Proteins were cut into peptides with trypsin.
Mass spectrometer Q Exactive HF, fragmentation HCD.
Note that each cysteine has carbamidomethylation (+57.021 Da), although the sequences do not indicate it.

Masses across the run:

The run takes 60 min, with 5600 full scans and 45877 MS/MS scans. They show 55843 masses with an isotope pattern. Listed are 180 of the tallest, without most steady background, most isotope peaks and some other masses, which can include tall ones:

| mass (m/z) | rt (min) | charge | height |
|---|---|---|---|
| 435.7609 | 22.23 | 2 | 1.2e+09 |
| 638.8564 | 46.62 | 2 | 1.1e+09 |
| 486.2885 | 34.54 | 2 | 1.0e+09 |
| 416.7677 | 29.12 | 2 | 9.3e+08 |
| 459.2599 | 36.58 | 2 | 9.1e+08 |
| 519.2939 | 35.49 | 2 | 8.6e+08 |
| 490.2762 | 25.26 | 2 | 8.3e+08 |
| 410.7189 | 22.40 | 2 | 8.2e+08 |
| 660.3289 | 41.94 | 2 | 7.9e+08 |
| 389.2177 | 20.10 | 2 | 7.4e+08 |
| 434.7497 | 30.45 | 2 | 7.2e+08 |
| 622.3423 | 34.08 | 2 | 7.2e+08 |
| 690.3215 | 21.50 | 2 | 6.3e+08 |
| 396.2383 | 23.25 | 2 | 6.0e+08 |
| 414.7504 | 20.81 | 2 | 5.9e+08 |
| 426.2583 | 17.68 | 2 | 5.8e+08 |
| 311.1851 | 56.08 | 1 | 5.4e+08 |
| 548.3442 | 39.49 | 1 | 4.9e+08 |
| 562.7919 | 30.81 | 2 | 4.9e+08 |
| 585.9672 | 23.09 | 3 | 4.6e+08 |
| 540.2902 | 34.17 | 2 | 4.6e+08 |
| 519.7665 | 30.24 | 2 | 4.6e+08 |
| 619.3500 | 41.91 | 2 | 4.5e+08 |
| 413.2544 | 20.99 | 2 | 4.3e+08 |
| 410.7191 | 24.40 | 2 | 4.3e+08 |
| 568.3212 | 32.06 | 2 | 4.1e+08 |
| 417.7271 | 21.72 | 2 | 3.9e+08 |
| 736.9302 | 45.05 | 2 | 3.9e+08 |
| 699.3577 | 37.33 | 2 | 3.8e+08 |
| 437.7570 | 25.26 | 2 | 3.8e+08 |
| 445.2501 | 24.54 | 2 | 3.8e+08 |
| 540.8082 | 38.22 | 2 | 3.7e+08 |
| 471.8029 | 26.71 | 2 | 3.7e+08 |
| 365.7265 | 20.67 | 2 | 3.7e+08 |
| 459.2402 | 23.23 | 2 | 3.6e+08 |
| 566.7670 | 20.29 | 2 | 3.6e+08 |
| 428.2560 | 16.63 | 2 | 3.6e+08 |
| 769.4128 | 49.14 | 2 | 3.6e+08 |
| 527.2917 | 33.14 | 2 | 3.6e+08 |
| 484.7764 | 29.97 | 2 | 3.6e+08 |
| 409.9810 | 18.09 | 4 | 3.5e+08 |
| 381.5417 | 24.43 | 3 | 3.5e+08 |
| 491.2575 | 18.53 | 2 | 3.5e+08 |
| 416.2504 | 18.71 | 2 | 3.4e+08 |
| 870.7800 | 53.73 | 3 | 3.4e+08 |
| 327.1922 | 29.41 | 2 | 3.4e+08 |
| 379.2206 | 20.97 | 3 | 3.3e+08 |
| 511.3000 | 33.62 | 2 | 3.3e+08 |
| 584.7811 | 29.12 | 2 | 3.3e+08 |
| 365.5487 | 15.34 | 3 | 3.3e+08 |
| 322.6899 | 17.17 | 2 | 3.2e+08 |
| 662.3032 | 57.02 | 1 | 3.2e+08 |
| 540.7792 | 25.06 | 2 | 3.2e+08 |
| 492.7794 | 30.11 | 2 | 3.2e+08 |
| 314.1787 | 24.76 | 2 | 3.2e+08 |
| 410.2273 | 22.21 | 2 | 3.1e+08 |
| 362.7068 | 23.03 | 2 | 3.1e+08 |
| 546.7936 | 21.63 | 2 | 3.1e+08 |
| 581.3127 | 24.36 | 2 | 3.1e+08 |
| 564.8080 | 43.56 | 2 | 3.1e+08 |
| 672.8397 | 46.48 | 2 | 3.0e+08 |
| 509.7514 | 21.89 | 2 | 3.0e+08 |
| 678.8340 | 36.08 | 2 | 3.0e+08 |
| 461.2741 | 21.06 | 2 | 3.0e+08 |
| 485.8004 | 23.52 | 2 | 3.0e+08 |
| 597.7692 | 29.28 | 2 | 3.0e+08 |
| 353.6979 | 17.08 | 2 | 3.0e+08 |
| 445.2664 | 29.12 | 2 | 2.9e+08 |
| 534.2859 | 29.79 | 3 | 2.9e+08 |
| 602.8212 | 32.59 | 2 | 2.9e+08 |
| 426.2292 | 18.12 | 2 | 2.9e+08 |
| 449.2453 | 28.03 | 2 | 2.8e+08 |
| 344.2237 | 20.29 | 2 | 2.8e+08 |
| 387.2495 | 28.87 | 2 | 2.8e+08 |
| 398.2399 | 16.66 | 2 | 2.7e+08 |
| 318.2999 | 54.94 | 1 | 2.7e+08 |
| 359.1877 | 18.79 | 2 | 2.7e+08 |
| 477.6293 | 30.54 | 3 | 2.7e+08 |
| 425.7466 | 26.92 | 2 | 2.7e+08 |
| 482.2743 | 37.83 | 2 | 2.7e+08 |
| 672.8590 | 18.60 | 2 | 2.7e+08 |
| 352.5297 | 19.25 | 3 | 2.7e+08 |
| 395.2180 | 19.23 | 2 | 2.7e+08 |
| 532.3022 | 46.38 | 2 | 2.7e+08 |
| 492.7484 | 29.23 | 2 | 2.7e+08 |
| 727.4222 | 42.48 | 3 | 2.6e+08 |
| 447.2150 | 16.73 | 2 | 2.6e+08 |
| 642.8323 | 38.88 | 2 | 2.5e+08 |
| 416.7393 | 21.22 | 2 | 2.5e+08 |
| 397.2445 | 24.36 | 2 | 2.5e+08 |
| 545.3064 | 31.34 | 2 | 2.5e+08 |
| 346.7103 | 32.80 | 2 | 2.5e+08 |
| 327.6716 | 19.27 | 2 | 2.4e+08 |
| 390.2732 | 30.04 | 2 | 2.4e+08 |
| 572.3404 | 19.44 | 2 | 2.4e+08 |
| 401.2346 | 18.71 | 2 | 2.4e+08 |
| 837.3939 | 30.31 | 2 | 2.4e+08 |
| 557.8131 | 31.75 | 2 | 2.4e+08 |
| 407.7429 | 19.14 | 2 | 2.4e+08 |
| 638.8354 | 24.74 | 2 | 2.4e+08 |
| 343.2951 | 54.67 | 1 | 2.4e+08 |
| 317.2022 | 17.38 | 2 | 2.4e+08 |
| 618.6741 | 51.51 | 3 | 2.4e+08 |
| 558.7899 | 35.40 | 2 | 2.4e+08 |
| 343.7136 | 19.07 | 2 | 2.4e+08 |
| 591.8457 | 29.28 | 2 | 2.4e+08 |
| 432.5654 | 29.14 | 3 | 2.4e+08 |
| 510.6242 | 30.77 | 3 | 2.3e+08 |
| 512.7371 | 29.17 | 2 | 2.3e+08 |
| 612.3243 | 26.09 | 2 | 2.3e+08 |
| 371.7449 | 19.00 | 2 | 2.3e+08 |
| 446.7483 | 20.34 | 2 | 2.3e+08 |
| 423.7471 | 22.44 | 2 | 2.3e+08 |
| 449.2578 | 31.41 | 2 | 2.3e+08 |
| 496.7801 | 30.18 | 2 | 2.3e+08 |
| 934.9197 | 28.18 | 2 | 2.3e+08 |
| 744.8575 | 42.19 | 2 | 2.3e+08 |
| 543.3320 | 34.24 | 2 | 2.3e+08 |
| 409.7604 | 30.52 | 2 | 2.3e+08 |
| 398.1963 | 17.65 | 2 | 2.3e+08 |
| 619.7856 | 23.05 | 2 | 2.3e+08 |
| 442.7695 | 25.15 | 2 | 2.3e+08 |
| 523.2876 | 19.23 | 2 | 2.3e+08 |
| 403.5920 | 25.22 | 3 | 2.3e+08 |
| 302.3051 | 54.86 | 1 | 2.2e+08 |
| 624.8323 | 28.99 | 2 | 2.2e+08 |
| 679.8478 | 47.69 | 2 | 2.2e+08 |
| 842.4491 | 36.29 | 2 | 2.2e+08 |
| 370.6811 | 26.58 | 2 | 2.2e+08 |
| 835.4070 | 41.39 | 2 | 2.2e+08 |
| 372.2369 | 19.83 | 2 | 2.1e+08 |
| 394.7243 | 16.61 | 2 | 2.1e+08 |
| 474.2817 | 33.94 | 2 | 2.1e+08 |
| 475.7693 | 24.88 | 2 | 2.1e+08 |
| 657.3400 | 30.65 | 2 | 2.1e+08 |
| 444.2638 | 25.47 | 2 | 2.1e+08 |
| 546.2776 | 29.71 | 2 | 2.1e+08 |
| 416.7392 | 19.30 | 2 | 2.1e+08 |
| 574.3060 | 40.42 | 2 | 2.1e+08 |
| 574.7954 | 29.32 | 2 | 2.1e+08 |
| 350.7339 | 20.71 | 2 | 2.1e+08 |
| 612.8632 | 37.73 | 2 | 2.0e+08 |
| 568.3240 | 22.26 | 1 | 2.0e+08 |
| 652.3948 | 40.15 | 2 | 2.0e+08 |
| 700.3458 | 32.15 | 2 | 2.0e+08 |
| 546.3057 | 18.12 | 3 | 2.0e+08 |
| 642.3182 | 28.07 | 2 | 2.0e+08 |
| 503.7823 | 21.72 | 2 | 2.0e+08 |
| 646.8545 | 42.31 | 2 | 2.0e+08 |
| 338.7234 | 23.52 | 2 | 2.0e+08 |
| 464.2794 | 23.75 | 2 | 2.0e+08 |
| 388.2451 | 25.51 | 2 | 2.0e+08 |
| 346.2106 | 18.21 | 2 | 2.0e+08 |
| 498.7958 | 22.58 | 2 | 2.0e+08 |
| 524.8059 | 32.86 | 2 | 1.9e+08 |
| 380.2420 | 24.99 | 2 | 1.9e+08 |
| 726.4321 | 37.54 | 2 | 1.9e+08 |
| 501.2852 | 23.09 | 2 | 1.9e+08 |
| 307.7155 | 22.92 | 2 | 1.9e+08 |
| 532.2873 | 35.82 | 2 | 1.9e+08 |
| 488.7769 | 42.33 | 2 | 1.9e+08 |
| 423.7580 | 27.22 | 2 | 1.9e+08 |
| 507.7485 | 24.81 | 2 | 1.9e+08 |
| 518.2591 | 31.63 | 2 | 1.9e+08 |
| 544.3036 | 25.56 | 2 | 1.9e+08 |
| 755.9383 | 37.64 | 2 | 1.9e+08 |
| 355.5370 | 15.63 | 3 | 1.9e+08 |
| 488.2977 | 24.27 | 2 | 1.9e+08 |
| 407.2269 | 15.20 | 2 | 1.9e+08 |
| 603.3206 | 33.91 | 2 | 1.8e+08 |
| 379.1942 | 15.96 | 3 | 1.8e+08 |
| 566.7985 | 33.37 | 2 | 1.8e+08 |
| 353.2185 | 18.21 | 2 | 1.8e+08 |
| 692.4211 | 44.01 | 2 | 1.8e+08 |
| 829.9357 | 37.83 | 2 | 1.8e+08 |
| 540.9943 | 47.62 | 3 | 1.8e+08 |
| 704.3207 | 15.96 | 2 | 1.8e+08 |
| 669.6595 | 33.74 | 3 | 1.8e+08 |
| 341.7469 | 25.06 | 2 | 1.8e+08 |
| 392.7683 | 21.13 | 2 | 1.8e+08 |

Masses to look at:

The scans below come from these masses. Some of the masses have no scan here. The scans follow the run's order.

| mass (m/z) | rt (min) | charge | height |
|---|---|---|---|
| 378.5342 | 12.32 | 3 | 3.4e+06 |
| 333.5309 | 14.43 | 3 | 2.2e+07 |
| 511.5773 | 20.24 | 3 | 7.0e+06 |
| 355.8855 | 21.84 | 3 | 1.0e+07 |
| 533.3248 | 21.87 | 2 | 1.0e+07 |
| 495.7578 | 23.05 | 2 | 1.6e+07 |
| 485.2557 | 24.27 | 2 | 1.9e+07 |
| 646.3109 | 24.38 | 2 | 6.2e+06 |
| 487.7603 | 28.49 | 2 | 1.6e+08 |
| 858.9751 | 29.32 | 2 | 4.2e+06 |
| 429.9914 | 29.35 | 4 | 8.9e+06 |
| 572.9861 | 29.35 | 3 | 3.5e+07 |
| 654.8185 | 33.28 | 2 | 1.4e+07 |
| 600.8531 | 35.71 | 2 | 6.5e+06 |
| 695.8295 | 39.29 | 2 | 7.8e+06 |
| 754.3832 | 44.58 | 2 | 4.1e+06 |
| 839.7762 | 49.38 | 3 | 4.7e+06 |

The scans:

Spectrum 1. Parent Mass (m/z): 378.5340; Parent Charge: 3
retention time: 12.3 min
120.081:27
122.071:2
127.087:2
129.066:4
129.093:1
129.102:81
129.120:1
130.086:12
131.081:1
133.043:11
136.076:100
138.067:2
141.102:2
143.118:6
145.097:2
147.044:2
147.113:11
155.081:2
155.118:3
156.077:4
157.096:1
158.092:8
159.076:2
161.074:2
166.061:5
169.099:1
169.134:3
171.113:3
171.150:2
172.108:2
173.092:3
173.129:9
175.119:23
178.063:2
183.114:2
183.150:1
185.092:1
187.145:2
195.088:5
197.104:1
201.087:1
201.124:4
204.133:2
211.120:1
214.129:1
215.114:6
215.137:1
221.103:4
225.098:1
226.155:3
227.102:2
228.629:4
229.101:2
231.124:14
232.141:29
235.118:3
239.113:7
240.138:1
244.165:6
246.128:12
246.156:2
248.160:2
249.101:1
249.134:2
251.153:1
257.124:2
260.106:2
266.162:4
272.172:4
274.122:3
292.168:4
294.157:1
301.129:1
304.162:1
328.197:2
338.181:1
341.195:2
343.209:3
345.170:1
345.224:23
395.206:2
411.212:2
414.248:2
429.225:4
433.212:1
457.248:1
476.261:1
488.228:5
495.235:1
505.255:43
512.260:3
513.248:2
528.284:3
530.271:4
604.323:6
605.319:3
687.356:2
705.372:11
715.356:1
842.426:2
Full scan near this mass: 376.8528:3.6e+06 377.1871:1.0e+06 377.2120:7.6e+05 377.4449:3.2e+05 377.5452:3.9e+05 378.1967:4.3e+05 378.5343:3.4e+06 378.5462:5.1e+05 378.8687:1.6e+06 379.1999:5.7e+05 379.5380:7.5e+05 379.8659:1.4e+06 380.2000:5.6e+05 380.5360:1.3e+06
Peak annotations: {"y1": 175.119, "y2": 232.141, "y3": 345.224, "y4": 505.255, "y5": 604.323, "y6": 705.372, "y7": 842.426, "b2": 292.168, "b3": 429.225, "b3^2+": 215.114, "b4": 530.271, "y1-17": 158.092, "y2-18": 214.129, "y3-17": 328.197, "y4-17": 488.228, "y6-18": 687.356, "b3-18": 411.212, "b4-18": 512.260, "b4-17": 513.248, "b4-17^2+": 257.124, "int(IG-28)": 143.118, "int(IG)": 171.113, "int(TV-28)": 173.129, "int(TV-18)": 183.114, "int(TV)": 201.124, "int(HT-28)": 211.120, "int(HT-18)": 221.103, "int(HT)": 239.113, "int(CI-28)": 246.128, "int(VC)": 260.106, "int(KH)": 266.162, "int(CI)": 274.122, "int(HTV)": 338.181, "imm(C(cam))": 133.043, "imm(Y)": 136.076}
Matches: {"YKHTVCIGR": "99%"}

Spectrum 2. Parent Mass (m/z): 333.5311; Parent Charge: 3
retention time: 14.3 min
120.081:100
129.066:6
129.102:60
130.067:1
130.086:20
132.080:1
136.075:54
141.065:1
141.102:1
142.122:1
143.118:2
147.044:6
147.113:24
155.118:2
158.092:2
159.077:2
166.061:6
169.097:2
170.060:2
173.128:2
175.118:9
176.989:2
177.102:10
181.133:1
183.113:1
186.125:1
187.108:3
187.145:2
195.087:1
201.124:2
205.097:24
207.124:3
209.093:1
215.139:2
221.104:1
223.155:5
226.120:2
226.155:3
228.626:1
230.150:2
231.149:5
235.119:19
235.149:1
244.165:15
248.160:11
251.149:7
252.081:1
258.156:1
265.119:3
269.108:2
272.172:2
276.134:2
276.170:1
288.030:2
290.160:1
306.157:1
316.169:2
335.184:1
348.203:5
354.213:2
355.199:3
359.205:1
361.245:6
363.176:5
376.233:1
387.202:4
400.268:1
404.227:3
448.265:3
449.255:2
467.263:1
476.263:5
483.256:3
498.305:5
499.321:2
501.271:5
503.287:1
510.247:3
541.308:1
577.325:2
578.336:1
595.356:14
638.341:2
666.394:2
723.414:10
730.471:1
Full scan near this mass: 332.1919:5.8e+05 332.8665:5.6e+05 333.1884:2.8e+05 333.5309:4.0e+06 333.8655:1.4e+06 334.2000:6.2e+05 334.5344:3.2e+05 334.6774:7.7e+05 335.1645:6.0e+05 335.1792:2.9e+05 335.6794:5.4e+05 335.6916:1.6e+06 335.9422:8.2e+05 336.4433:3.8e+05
Peak annotations: {"y1": 147.113, "y2": 248.160, "y3": 361.245, "y4": 498.305, "y5": 595.356, "y6": 666.394, "y7": 723.414, "b2": 276.170, "b4": 404.227, "b6": 638.341, "y1-18": 129.102, "y1-17": 130.086, "y2-18": 230.150, "b3-17": 316.169, "b3-18^2+": 158.092, "b4-17": 387.202, "a4": 376.233, "int(GA)": 129.066, "int(AP-28)": 141.102, "int(AP)": 169.097, "int(FG-28)": 177.102, "int(IT-28)": 187.145, "int(FG)": 205.097, "int(PH-28)": 207.124, "int(IT)": 215.139, "int(HI-28)": 223.155, "int(GAP)": 226.120, "int(PH)": 235.119, "int(HI)": 251.149, "int(FGA)": 276.134, "int(APH)": 306.157, "int(PHI)": 348.203, "int(GAPH)": 363.176, "imm(F)": 120.081}
Matches: {"KFGAPHITK": "99%"}

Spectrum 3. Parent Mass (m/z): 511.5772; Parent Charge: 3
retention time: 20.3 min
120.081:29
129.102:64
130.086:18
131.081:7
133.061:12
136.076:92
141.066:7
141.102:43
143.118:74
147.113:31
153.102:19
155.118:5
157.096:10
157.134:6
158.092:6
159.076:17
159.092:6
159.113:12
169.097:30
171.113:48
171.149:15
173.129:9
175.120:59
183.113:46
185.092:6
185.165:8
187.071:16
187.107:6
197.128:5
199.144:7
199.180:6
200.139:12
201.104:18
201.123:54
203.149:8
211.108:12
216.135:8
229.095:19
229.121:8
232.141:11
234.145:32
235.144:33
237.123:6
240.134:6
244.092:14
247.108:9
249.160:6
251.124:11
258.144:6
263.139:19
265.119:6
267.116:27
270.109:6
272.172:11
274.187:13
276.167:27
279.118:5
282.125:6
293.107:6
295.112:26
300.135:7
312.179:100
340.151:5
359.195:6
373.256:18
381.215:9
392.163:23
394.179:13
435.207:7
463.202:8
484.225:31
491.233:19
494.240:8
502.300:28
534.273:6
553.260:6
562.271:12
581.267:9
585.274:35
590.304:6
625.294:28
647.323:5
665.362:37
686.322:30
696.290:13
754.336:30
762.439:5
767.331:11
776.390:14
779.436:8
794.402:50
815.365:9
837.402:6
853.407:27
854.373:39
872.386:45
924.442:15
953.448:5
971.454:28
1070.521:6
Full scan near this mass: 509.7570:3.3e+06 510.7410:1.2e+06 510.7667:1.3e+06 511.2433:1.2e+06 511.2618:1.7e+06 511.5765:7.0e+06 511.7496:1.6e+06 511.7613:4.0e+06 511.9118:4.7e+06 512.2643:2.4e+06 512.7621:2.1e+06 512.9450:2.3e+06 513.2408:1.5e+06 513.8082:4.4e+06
Peak annotations: {"y1": 175.120, "y2": 312.179, "y4": 484.225, "y5": 585.274, "y6": 686.322, "y7": 815.365, "y8": 872.386, "y9": 971.454, "y10": 1070.521, "b2": 169.097, "b3": 300.135, "b4": 463.202, "b5": 562.271, "y1-17": 158.092, "y8-18": 854.373, "y9-18": 953.448, "b3-18": 282.125, "a2": 141.102, "a4": 435.207, "a5": 534.273, "int(PMY)": 392.163, "int(MYV)": 394.179, "int(PMYV)": 491.233, "int(PMYVV)": 590.304, "int(PMYVVG)": 647.323, "imm(Y)": 136.076}
Matches: {"APMYVVGETTGDHR": "99%"}

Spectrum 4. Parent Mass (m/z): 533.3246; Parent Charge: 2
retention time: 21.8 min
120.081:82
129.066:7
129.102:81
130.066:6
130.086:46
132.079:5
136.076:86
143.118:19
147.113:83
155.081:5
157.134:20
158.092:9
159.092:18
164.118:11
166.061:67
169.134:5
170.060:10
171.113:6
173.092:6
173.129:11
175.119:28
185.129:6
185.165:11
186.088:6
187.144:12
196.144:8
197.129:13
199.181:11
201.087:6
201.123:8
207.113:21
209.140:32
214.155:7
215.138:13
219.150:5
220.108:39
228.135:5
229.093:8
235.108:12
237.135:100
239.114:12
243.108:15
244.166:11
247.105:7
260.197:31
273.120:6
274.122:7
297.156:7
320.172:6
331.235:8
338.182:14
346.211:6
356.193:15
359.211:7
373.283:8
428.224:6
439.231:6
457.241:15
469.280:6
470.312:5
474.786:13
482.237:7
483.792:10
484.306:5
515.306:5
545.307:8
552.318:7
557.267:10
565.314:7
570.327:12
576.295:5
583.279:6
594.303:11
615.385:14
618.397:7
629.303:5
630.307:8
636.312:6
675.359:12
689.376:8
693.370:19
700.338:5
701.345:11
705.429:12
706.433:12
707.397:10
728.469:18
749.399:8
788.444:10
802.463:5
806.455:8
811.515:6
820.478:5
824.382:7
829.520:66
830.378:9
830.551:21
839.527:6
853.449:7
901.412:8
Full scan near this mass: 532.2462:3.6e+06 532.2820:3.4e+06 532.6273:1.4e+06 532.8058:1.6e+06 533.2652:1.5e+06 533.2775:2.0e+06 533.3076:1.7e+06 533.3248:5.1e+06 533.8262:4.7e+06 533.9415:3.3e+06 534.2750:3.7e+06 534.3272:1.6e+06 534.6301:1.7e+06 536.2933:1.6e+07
Peak annotations: {"y1": 147.113, "y2": 260.197, "y3": 373.283, "y5": 615.385, "y6": 728.469, "y7": 829.520, "y8^2+": 483.792, "b2": 237.135, "b3": 338.182, "b5": 565.314, "b6": 693.370, "b7": 806.455, "y1-18": 129.102, "y1-17": 130.086, "y8-18^2+": 474.786, "b3-18": 320.172, "b6-18": 675.359, "b7-18": 788.444, "a2": 209.140, "int(INQ)": 356.193, "int(TINQ)": 457.241, "int(INQL)": 469.280}
Matches: {"VHTINQLLK": "99%"}

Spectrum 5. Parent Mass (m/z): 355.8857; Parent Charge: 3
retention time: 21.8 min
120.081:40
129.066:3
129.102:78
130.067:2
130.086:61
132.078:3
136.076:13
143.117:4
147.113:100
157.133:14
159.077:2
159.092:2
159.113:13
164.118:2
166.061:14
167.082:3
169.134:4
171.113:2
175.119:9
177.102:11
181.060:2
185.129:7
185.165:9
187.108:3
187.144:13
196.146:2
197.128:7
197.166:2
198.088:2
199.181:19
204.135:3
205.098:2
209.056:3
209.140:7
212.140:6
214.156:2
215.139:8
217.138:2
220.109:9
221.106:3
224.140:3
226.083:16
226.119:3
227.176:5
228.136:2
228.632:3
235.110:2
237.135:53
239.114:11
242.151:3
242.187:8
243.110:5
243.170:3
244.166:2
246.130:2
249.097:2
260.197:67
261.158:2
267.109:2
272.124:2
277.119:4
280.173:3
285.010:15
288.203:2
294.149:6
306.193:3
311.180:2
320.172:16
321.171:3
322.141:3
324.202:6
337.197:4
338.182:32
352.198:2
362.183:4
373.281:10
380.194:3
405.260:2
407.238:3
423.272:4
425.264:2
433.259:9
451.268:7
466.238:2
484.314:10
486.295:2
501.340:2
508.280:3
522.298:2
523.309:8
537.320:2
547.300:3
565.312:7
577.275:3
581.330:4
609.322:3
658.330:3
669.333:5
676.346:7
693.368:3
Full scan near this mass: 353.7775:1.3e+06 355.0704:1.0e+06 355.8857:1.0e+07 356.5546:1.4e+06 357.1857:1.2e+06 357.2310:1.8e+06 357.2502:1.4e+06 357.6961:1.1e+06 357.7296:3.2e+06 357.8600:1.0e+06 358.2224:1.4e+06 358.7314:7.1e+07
The same neutral mass as scan 4, at another charge and at about the same time. The peaks in common include that scan's b2, b3, b5, b6, y1, y2 and y3.
Peak annotations: {"y1": 147.113, "y2": 260.197, "y3": 373.281, "y3^2+": 187.144, "y4": 501.340, "b2": 237.135, "b3": 338.182, "b4": 451.268, "b5": 565.312, "b6": 693.368, "y1-18": 129.102, "y1-17": 130.086, "y2-18": 242.187, "y2-17": 243.170, "y4-17": 484.314, "b3-18": 320.172, "b4-18": 433.259, "b5-18": 547.300, "b6-17": 676.346, "a2": 209.140, "a4": 423.272, "int(TI-18)": 197.128, "int(LL-28)": 199.181, "int(QL-28)": 214.156, "int(TI)": 215.139, "int(HT-18)": 221.106, "int(LL)": 227.176, "int(IN)": 228.136, "int(HT)": 239.114, "int(QL)": 242.151, "int(NQ)": 243.110, "int(HTI)": 352.198, "int(HTIN)": 466.238}
Matches: {"VHTINQLLK": "99%"}

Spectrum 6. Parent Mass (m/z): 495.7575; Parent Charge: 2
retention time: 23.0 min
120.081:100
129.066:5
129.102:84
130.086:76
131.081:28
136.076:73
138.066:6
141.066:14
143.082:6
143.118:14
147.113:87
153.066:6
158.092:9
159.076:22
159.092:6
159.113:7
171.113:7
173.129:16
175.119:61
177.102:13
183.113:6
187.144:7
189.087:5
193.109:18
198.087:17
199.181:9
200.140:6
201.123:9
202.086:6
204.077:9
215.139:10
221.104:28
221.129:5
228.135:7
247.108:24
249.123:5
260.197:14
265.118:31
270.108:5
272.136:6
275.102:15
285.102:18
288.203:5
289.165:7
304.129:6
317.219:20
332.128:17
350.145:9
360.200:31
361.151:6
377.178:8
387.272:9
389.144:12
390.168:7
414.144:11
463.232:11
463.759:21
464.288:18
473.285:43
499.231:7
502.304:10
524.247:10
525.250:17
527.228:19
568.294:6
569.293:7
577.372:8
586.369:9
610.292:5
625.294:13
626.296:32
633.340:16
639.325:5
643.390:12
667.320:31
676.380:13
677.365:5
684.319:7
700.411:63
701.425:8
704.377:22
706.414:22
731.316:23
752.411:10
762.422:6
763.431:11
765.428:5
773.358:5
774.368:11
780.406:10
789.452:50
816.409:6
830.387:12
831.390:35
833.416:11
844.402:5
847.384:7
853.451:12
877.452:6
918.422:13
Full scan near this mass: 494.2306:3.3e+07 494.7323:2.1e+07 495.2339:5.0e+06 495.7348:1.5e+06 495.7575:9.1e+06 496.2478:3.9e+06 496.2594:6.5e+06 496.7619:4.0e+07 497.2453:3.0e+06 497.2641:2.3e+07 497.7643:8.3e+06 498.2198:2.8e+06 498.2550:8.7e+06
Peak annotations: {"y1": 147.113, "y2": 260.197, "y3": 317.219, "y4": 464.288, "y5": 577.372, "y6": 706.414, "y7": 853.451, "b2": 285.102, "b3": 414.144, "b4": 527.228, "b6": 731.316, "b7": 844.402, "y1-18": 129.102, "y1-17": 130.086, "y7-64": 789.452, "b2-64": 221.104, "b3-64": 350.145, "b4-64": 463.232, "b6-64": 667.320, "b7-64": 780.406, "a4": 499.231, "a7": 816.409, "precursor-64^2+": 463.759, "int(M[Oxidation]EI)": 390.168, "imm(F)": 120.081}
Matches: {"HM[Oxidation]EIFGLK": "99%"}
Apparently also in the isolation window: ASEAMDVLR [z=2] - b2 159.076, y1 175.119, y2 288.203, y3 387.272, y5 633.340, y6 704.377, y7 833.416

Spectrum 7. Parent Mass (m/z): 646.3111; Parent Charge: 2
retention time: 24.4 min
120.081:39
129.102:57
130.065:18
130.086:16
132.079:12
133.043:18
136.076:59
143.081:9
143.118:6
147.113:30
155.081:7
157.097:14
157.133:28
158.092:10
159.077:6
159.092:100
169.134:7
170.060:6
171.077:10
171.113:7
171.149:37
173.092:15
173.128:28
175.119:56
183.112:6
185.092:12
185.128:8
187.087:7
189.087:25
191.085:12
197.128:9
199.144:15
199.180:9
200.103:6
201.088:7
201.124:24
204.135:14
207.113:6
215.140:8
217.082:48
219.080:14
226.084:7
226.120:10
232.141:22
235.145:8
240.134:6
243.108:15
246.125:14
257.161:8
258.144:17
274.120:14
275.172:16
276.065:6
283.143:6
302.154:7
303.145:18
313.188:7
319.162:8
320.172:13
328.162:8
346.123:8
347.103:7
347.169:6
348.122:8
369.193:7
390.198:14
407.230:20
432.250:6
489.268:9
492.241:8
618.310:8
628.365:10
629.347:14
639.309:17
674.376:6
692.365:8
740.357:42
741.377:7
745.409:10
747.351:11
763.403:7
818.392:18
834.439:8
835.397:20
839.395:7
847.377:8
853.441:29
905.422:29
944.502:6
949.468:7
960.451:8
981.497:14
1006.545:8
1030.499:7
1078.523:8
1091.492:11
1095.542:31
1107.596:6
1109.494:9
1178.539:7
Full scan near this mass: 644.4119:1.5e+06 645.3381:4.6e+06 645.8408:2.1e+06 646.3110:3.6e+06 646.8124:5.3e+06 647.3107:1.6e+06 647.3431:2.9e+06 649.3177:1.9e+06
Peak annotations: {"y1": 147.113, "y2": 204.135, "y3": 319.162, "y4": 432.250, "y6": 674.376, "y7": 745.409, "y9": 944.502, "b2": 217.082, "b3": 348.122, "y1-18": 129.102, "y1-17": 130.086, "a2": 189.087}
Matches: {"SEMAQAIEIDGK": "90%"}

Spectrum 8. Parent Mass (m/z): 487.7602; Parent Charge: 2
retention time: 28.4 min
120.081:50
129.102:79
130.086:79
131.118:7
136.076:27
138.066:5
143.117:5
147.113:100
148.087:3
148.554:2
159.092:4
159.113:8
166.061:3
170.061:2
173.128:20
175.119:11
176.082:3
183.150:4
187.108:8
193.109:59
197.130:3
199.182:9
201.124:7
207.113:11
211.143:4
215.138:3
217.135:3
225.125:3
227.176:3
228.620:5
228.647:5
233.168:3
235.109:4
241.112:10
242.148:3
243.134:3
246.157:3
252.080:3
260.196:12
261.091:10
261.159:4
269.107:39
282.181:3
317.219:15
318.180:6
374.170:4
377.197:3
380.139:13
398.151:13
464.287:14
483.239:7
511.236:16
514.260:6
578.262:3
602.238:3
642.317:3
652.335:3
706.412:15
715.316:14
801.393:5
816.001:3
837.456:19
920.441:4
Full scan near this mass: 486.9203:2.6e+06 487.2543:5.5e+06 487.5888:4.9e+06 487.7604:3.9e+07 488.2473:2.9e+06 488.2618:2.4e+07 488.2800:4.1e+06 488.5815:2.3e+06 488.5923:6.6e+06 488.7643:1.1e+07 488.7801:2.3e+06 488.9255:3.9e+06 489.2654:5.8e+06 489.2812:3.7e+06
Compared with scan 6, the neutral mass is about 15.99 Da lighter. Recurring here: scan 6's y1, y2, y3, y4 and y6. Shifted by that mass: that scan's b2 to 269.107, b3 to 398.151, b4 to 511.236, b6 to 715.316, y7 to 837.456.
Peak annotations: {"y1": 147.113, "y2": 260.196, "y3": 317.219, "y4": 464.287, "y6": 706.412, "y7": 837.456, "b2": 269.107, "b3": 398.151, "b4": 511.236, "b6": 715.316, "y1-18": 129.102, "y1-17": 130.086, "b3-18": 380.139, "a2": 241.112, "a4": 483.239, "int(EI-28)": 215.138, "int(EI-18)": 225.125, "int(EI)": 243.134, "int(ME)": 261.091, "int(IF)": 261.159, "int(IFG)": 318.180, "imm(F)": 120.081}
Matches: {"HMEIFGLK": "99%"}

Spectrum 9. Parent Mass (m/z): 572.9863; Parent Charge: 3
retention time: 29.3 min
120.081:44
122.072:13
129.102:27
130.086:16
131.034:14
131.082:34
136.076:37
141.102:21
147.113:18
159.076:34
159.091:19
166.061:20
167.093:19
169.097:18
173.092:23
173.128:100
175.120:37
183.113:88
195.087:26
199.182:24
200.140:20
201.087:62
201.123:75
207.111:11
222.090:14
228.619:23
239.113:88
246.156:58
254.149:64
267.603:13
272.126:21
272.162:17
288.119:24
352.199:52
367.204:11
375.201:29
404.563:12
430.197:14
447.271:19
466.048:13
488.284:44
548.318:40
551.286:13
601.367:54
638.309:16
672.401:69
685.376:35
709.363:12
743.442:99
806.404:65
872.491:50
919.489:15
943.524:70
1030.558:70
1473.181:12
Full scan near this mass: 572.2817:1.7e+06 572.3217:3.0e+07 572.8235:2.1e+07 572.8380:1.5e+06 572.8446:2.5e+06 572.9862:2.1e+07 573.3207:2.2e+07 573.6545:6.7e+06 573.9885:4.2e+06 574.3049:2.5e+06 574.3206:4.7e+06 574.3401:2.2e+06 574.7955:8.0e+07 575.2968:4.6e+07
Peak annotations: {"y1": 147.113, "y4": 551.286, "y5": 638.309, "y6": 709.363, "y7": 806.404, "y8": 919.489, "b2": 239.113, "b3": 352.199, "b5": 548.318, "b6": 685.376, "y1-18": 129.102, "y1-17": 130.086, "b8-18^2+": 447.271, "imm(F)": 120.081}
Matches: {"THLPVHLLPASFQEK": "99%"}

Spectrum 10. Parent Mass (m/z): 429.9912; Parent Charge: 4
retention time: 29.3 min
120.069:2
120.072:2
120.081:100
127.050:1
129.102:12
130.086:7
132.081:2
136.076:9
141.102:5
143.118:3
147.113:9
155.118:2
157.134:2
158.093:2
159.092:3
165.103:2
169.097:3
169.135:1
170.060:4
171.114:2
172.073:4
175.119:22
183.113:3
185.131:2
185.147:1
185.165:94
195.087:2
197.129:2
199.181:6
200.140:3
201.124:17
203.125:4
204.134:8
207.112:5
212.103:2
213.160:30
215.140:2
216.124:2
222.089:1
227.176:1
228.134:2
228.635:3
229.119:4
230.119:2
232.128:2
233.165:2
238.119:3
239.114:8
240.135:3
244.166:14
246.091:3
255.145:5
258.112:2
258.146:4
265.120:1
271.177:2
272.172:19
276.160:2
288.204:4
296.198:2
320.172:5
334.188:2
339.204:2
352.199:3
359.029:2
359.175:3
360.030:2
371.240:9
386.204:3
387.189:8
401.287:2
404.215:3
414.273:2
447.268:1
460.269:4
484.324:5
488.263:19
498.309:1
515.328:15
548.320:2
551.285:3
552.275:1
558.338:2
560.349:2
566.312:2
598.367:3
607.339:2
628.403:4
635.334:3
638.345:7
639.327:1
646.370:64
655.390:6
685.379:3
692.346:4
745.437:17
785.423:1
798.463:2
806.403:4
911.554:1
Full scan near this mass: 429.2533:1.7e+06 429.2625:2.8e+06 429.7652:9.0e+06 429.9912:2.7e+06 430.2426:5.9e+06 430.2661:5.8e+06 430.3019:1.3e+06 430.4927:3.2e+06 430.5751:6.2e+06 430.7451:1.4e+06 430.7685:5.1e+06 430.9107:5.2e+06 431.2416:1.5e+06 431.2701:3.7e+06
Same neutral mass as scan 9, at another charge and at about the same time. Recurring here: that scan's b2, b3, b5, b6, y1, y4 and y7.
Peak annotations: {"y1": 147.113, "y2": 276.160, "y3": 404.215, "y4": 551.285, "y7": 806.403, "b2": 239.114, "b3": 352.199, "b5": 548.320, "b6": 685.379, "b7": 798.463, "b8": 911.554, "y1-18": 129.102, "y1-17": 130.086, "y2-18": 258.146, "y3-18": 386.204, "y3-17": 387.189, "b3-18": 334.188, "b4-18^2+": 216.124, "b8-18^2+": 447.268, "imm(F)": 120.081}
Matches: {"THLPVHLLPASFQEK": "99%"}
Apparently also in the isolation window: RYPAFGNLVPR [z=3] - y1 175.119, y2 272.172, b2 320.172, y3 371.240, y4 484.324, b4 488.263, y5 598.367, b5 635.334, y6 655.390

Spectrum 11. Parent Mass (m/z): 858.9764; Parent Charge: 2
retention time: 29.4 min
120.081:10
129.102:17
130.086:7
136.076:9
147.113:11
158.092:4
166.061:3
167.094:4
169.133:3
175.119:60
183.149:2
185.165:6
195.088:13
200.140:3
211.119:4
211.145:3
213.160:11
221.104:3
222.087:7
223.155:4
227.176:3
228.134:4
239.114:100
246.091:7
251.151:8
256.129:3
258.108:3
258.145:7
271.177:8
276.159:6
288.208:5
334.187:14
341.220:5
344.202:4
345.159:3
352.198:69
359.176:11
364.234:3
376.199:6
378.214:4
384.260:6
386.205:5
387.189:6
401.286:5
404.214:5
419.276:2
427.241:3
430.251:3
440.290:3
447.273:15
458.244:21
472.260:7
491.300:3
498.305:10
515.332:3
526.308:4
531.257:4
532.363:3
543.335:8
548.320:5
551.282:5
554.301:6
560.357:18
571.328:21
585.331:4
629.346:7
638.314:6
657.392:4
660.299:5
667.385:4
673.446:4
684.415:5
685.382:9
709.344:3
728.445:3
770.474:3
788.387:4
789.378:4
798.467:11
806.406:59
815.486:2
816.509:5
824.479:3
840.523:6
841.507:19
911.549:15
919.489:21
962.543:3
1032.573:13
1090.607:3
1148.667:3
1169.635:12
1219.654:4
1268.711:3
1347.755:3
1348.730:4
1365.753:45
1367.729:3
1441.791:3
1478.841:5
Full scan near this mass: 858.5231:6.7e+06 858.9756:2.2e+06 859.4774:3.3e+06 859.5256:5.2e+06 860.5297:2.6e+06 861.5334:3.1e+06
The same neutral mass as scan 9, in a different charge state and at about the same time. Shared peaks include that scan's b3, b5, b6, y1, y4, y5, y7 and y8.
Peak annotations: {"y1": 147.113, "y2": 276.159, "y3": 404.214, "y4": 551.282, "y5": 638.314, "y7": 806.406, "y8": 919.489, "y9": 1032.573, "y10": 1169.635, "y11": 1268.711, "y12": 1365.753, "y13": 1478.841, "b2": 239.114, "b3": 352.198, "b5": 548.320, "b6": 685.382, "b7": 798.467, "b8": 911.549, "b13": 1441.791, "y1-18": 129.102, "y1-17": 130.086, "y2-18": 258.145, "y3-18": 386.205, "y3-17": 387.189, "y7-18": 788.387, "y7-17": 789.378, "y12-18": 1347.755, "y12-17": 1348.730, "b2-18": 221.104, "b3-18": 334.187, "b8-18^2+": 447.273, "b11-18": 1148.667, "a2": 211.119, "a7": 770.474, "int(LP-28)": 183.149, "int(LP)": 211.145, "int(HL-28)": 223.155, "int(LL)": 227.176, "int(HL)": 251.151, "int(PAS)": 256.129, "int(QE)": 258.108, "int(HLL)": 364.234, "int(PASFQ)": 531.257, "int(PVHLL)": 560.357, "int(PASFQE)": 660.299, "imm(F)": 120.081}
Matches: {"THLPVHLLPASFQEK": "99%"}

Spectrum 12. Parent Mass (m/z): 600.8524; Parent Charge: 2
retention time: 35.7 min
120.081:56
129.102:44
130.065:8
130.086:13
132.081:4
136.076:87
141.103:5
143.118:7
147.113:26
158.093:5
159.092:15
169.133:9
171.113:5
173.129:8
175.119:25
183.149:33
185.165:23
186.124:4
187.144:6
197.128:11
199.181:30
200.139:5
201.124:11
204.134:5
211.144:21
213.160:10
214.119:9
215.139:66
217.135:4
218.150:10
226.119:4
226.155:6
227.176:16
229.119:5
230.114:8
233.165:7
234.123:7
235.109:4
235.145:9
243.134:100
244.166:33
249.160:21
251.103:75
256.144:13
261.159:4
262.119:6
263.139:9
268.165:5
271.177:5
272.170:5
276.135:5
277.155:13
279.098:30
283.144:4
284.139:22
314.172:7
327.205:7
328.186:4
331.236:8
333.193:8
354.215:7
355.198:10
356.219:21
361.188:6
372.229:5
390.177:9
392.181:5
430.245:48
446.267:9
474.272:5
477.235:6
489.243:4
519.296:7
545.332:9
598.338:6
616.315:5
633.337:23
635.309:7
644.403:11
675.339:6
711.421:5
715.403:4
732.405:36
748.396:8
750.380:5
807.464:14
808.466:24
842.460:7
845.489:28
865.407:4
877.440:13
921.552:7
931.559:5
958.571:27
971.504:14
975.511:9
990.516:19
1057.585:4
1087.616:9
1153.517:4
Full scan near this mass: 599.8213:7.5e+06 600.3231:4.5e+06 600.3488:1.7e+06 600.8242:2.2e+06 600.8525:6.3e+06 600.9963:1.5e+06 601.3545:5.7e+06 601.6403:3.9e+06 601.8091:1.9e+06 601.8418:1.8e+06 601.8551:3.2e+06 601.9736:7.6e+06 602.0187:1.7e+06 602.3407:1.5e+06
Peak annotations: {"y1": 147.113, "y2": 244.166, "y3": 372.229, "y4": 519.296, "y5": 633.337, "y6": 732.405, "y7": 845.489, "y8": 958.571, "y9": 1087.616, "b2": 243.134, "b3": 356.219, "y1-18": 129.102, "y1-17": 130.086, "y2-18": 226.155, "y3-18": 354.215, "y3-17": 355.198, "y5-17": 616.315, "a2": 215.139, "int(LVN)": 327.205, "int(VNF)": 361.188, "int(NFQ)": 390.177, "int(LVNF)": 474.272, "int(VNFQ)": 489.243, "imm(F)": 120.081}
Matches: {"IEILVNFQPK": "99%"}
Apparently also in the isolation window: DYIYVVDLAK [z=2] - y2 218.150, b2 279.098, y3 331.236, b3 392.181, y5 545.332, y6 644.403, y7 807.464

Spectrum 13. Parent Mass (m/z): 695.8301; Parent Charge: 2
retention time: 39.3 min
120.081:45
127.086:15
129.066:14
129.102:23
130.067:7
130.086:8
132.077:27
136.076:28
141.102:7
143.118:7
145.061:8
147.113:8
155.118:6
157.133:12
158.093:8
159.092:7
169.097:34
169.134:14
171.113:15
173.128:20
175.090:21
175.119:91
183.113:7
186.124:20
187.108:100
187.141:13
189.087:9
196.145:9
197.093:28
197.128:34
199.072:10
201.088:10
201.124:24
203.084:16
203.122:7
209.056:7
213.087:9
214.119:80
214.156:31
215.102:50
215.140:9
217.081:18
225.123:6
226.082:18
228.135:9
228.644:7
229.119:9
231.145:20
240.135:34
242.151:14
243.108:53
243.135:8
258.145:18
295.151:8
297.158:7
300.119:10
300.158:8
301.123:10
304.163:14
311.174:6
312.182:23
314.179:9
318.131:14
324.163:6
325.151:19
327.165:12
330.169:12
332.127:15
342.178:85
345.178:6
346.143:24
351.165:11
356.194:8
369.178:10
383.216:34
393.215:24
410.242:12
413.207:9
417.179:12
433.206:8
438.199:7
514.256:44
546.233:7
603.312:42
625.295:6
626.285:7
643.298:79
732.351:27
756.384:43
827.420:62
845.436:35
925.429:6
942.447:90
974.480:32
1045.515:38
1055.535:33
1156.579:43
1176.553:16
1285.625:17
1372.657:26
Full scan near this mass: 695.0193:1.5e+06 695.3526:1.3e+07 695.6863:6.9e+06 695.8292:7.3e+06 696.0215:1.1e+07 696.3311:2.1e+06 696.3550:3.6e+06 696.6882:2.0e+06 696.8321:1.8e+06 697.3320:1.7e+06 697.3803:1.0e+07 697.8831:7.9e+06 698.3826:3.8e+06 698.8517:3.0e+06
Peak annotations: {"y1": 175.119, "y2": 304.163, "y3": 433.206, "y5": 603.312, "y6": 732.351, "y7": 845.436, "y8": 974.480, "y9": 1045.515, "y10": 1176.553, "b2": 215.102, "b3": 346.143, "b4": 417.179, "y1-17": 158.093, "y7-18": 827.420, "y9-18^2+": 514.256, "b2-18": 197.093, "a2": 187.108, "int(LEG)": 300.158, "int(MAE)": 332.127}
Matches: {"DVMAELEGLEER": "99%"}

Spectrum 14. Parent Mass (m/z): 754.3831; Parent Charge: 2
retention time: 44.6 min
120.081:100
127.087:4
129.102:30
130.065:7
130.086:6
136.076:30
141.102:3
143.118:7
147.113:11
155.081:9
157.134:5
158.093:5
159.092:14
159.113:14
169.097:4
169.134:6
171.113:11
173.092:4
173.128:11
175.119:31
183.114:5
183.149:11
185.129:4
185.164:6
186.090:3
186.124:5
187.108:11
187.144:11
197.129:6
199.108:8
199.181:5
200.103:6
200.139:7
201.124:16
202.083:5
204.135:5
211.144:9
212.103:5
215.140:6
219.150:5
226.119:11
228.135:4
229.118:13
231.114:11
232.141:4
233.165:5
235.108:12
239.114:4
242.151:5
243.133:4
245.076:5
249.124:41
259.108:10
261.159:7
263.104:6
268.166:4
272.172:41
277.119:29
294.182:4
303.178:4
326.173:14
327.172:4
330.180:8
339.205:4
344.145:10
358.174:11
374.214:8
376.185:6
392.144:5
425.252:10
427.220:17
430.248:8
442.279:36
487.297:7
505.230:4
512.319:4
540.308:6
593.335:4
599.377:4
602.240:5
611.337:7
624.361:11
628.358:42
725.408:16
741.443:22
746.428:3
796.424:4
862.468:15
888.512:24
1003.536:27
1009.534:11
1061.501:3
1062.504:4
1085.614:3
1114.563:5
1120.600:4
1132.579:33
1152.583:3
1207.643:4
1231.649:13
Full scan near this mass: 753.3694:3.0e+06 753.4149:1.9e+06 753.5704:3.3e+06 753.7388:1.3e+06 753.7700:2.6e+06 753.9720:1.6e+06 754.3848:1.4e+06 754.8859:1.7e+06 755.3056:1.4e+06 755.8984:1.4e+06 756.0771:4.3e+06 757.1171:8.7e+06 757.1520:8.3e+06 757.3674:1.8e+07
Peak annotations: {"y1": 175.119, "y4": 442.279, "y5": 628.358, "y6": 741.443, "y7": 888.512, "y8": 1003.536, "y9": 1132.579, "y10": 1231.649, "b2": 277.119, "b3": 376.185, "b4": 505.230, "y1-17": 158.093, "y4-17": 425.252, "y5-17": 611.337, "y9-18": 1114.563, "b2-18": 259.108, "b3-18": 358.174, "a2": 249.124, "int(PA-28)": 141.102, "int(AV-28)": 143.118, "int(PA)": 169.097, "int(AV)": 171.113, "int(VE-28)": 201.124, "int(VE)": 229.118, "int(FI-28)": 233.165, "int(DF-28)": 235.108, "int(ED)": 245.076, "int(FI)": 261.159, "int(DF)": 263.104, "int(PAV)": 268.166, "int(VED)": 344.145, "int(EDF)": 392.144, "imm(F)": 120.081, "imm(W)": 159.092}
Matches: {"EFVEDFIWPAVR": "99%"}

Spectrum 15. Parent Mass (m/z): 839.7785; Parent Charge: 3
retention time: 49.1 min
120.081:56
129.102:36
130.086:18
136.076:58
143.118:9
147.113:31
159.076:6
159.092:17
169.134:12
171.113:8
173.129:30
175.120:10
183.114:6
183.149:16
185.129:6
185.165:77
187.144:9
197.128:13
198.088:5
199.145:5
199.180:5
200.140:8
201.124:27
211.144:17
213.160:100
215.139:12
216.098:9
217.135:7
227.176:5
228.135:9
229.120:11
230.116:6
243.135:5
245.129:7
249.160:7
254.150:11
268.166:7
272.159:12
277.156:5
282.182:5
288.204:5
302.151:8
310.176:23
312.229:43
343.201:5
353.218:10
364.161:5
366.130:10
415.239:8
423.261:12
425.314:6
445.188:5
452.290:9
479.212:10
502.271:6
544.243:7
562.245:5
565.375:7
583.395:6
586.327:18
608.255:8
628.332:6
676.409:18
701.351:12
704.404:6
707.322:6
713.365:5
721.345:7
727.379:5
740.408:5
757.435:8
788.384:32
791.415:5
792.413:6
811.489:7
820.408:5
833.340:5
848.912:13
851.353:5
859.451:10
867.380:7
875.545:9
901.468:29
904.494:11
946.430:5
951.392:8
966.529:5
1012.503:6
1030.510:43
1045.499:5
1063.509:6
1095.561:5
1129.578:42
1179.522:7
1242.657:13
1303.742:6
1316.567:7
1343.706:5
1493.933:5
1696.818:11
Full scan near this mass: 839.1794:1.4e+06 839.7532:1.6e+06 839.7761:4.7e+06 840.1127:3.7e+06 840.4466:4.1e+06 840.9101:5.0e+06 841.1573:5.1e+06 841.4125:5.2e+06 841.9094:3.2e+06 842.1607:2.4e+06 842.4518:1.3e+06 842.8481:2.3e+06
Peak annotations: {"y1": 147.113, "y2": 310.176, "y3": 423.261, "y4": 586.327, "y5": 701.351, "y6": 788.384, "y7": 901.468, "y8": 1030.510, "y9": 1129.578, "y10": 1242.657, "y11": 1343.706, "b2": 213.160, "b3": 312.229, "b4": 425.314, "y1-18": 129.102, "y1-17": 130.086, "y8-18": 1012.503, "b6-18": 565.375, "a2": 185.165, "int(SA)": 159.076, "int(LS-28)": 173.129, "int(LS-18)": 183.114, "int(TL-28)": 187.144, "int(TL-18)": 197.128, "int(TN-18)": 198.088, "int(VV)": 199.145, "int(LS)": 201.124, "int(TL)": 215.139, "int(TN)": 216.098, "int(VE)": 229.120, "int(EI)": 243.135, "int(YL-28)": 249.160, "int(LSA-18)": 254.150, "int(LSA)": 272.159, "int(YL)": 277.156, "int(SDY)": 366.130, "int(ISDY)": 479.212, "imm(Y)": 136.076}
Matches: {"IVVLSAMSGTTNTLVEISDYLYK": "99%"}

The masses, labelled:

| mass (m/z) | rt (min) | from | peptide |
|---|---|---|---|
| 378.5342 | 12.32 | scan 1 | YKHTVCIGR |
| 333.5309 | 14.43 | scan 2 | KFGAPHITK |
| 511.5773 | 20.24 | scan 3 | APMYVVGETTGDHR |
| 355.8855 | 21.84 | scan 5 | VHTINQLLK |
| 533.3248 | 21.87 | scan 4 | VHTINQLLK |
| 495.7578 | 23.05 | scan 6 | HM[Oxidation]EIFGLK |
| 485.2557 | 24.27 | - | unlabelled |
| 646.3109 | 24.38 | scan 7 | SEMAQAIEIDGK |
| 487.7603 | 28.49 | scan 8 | HMEIFGLK |
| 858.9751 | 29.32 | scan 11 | THLPVHLLPASFQEK |
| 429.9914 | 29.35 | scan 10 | THLPVHLLPASFQEK |
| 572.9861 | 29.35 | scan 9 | THLPVHLLPASFQEK |
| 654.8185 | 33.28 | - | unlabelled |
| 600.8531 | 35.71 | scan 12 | IEILVNFQPK |
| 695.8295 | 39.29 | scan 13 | DVMAELEGLEER |
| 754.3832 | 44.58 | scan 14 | EFVEDFIWPAVR |
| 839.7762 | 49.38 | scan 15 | IVVLSAMSGTTNTLVEISDYLYK |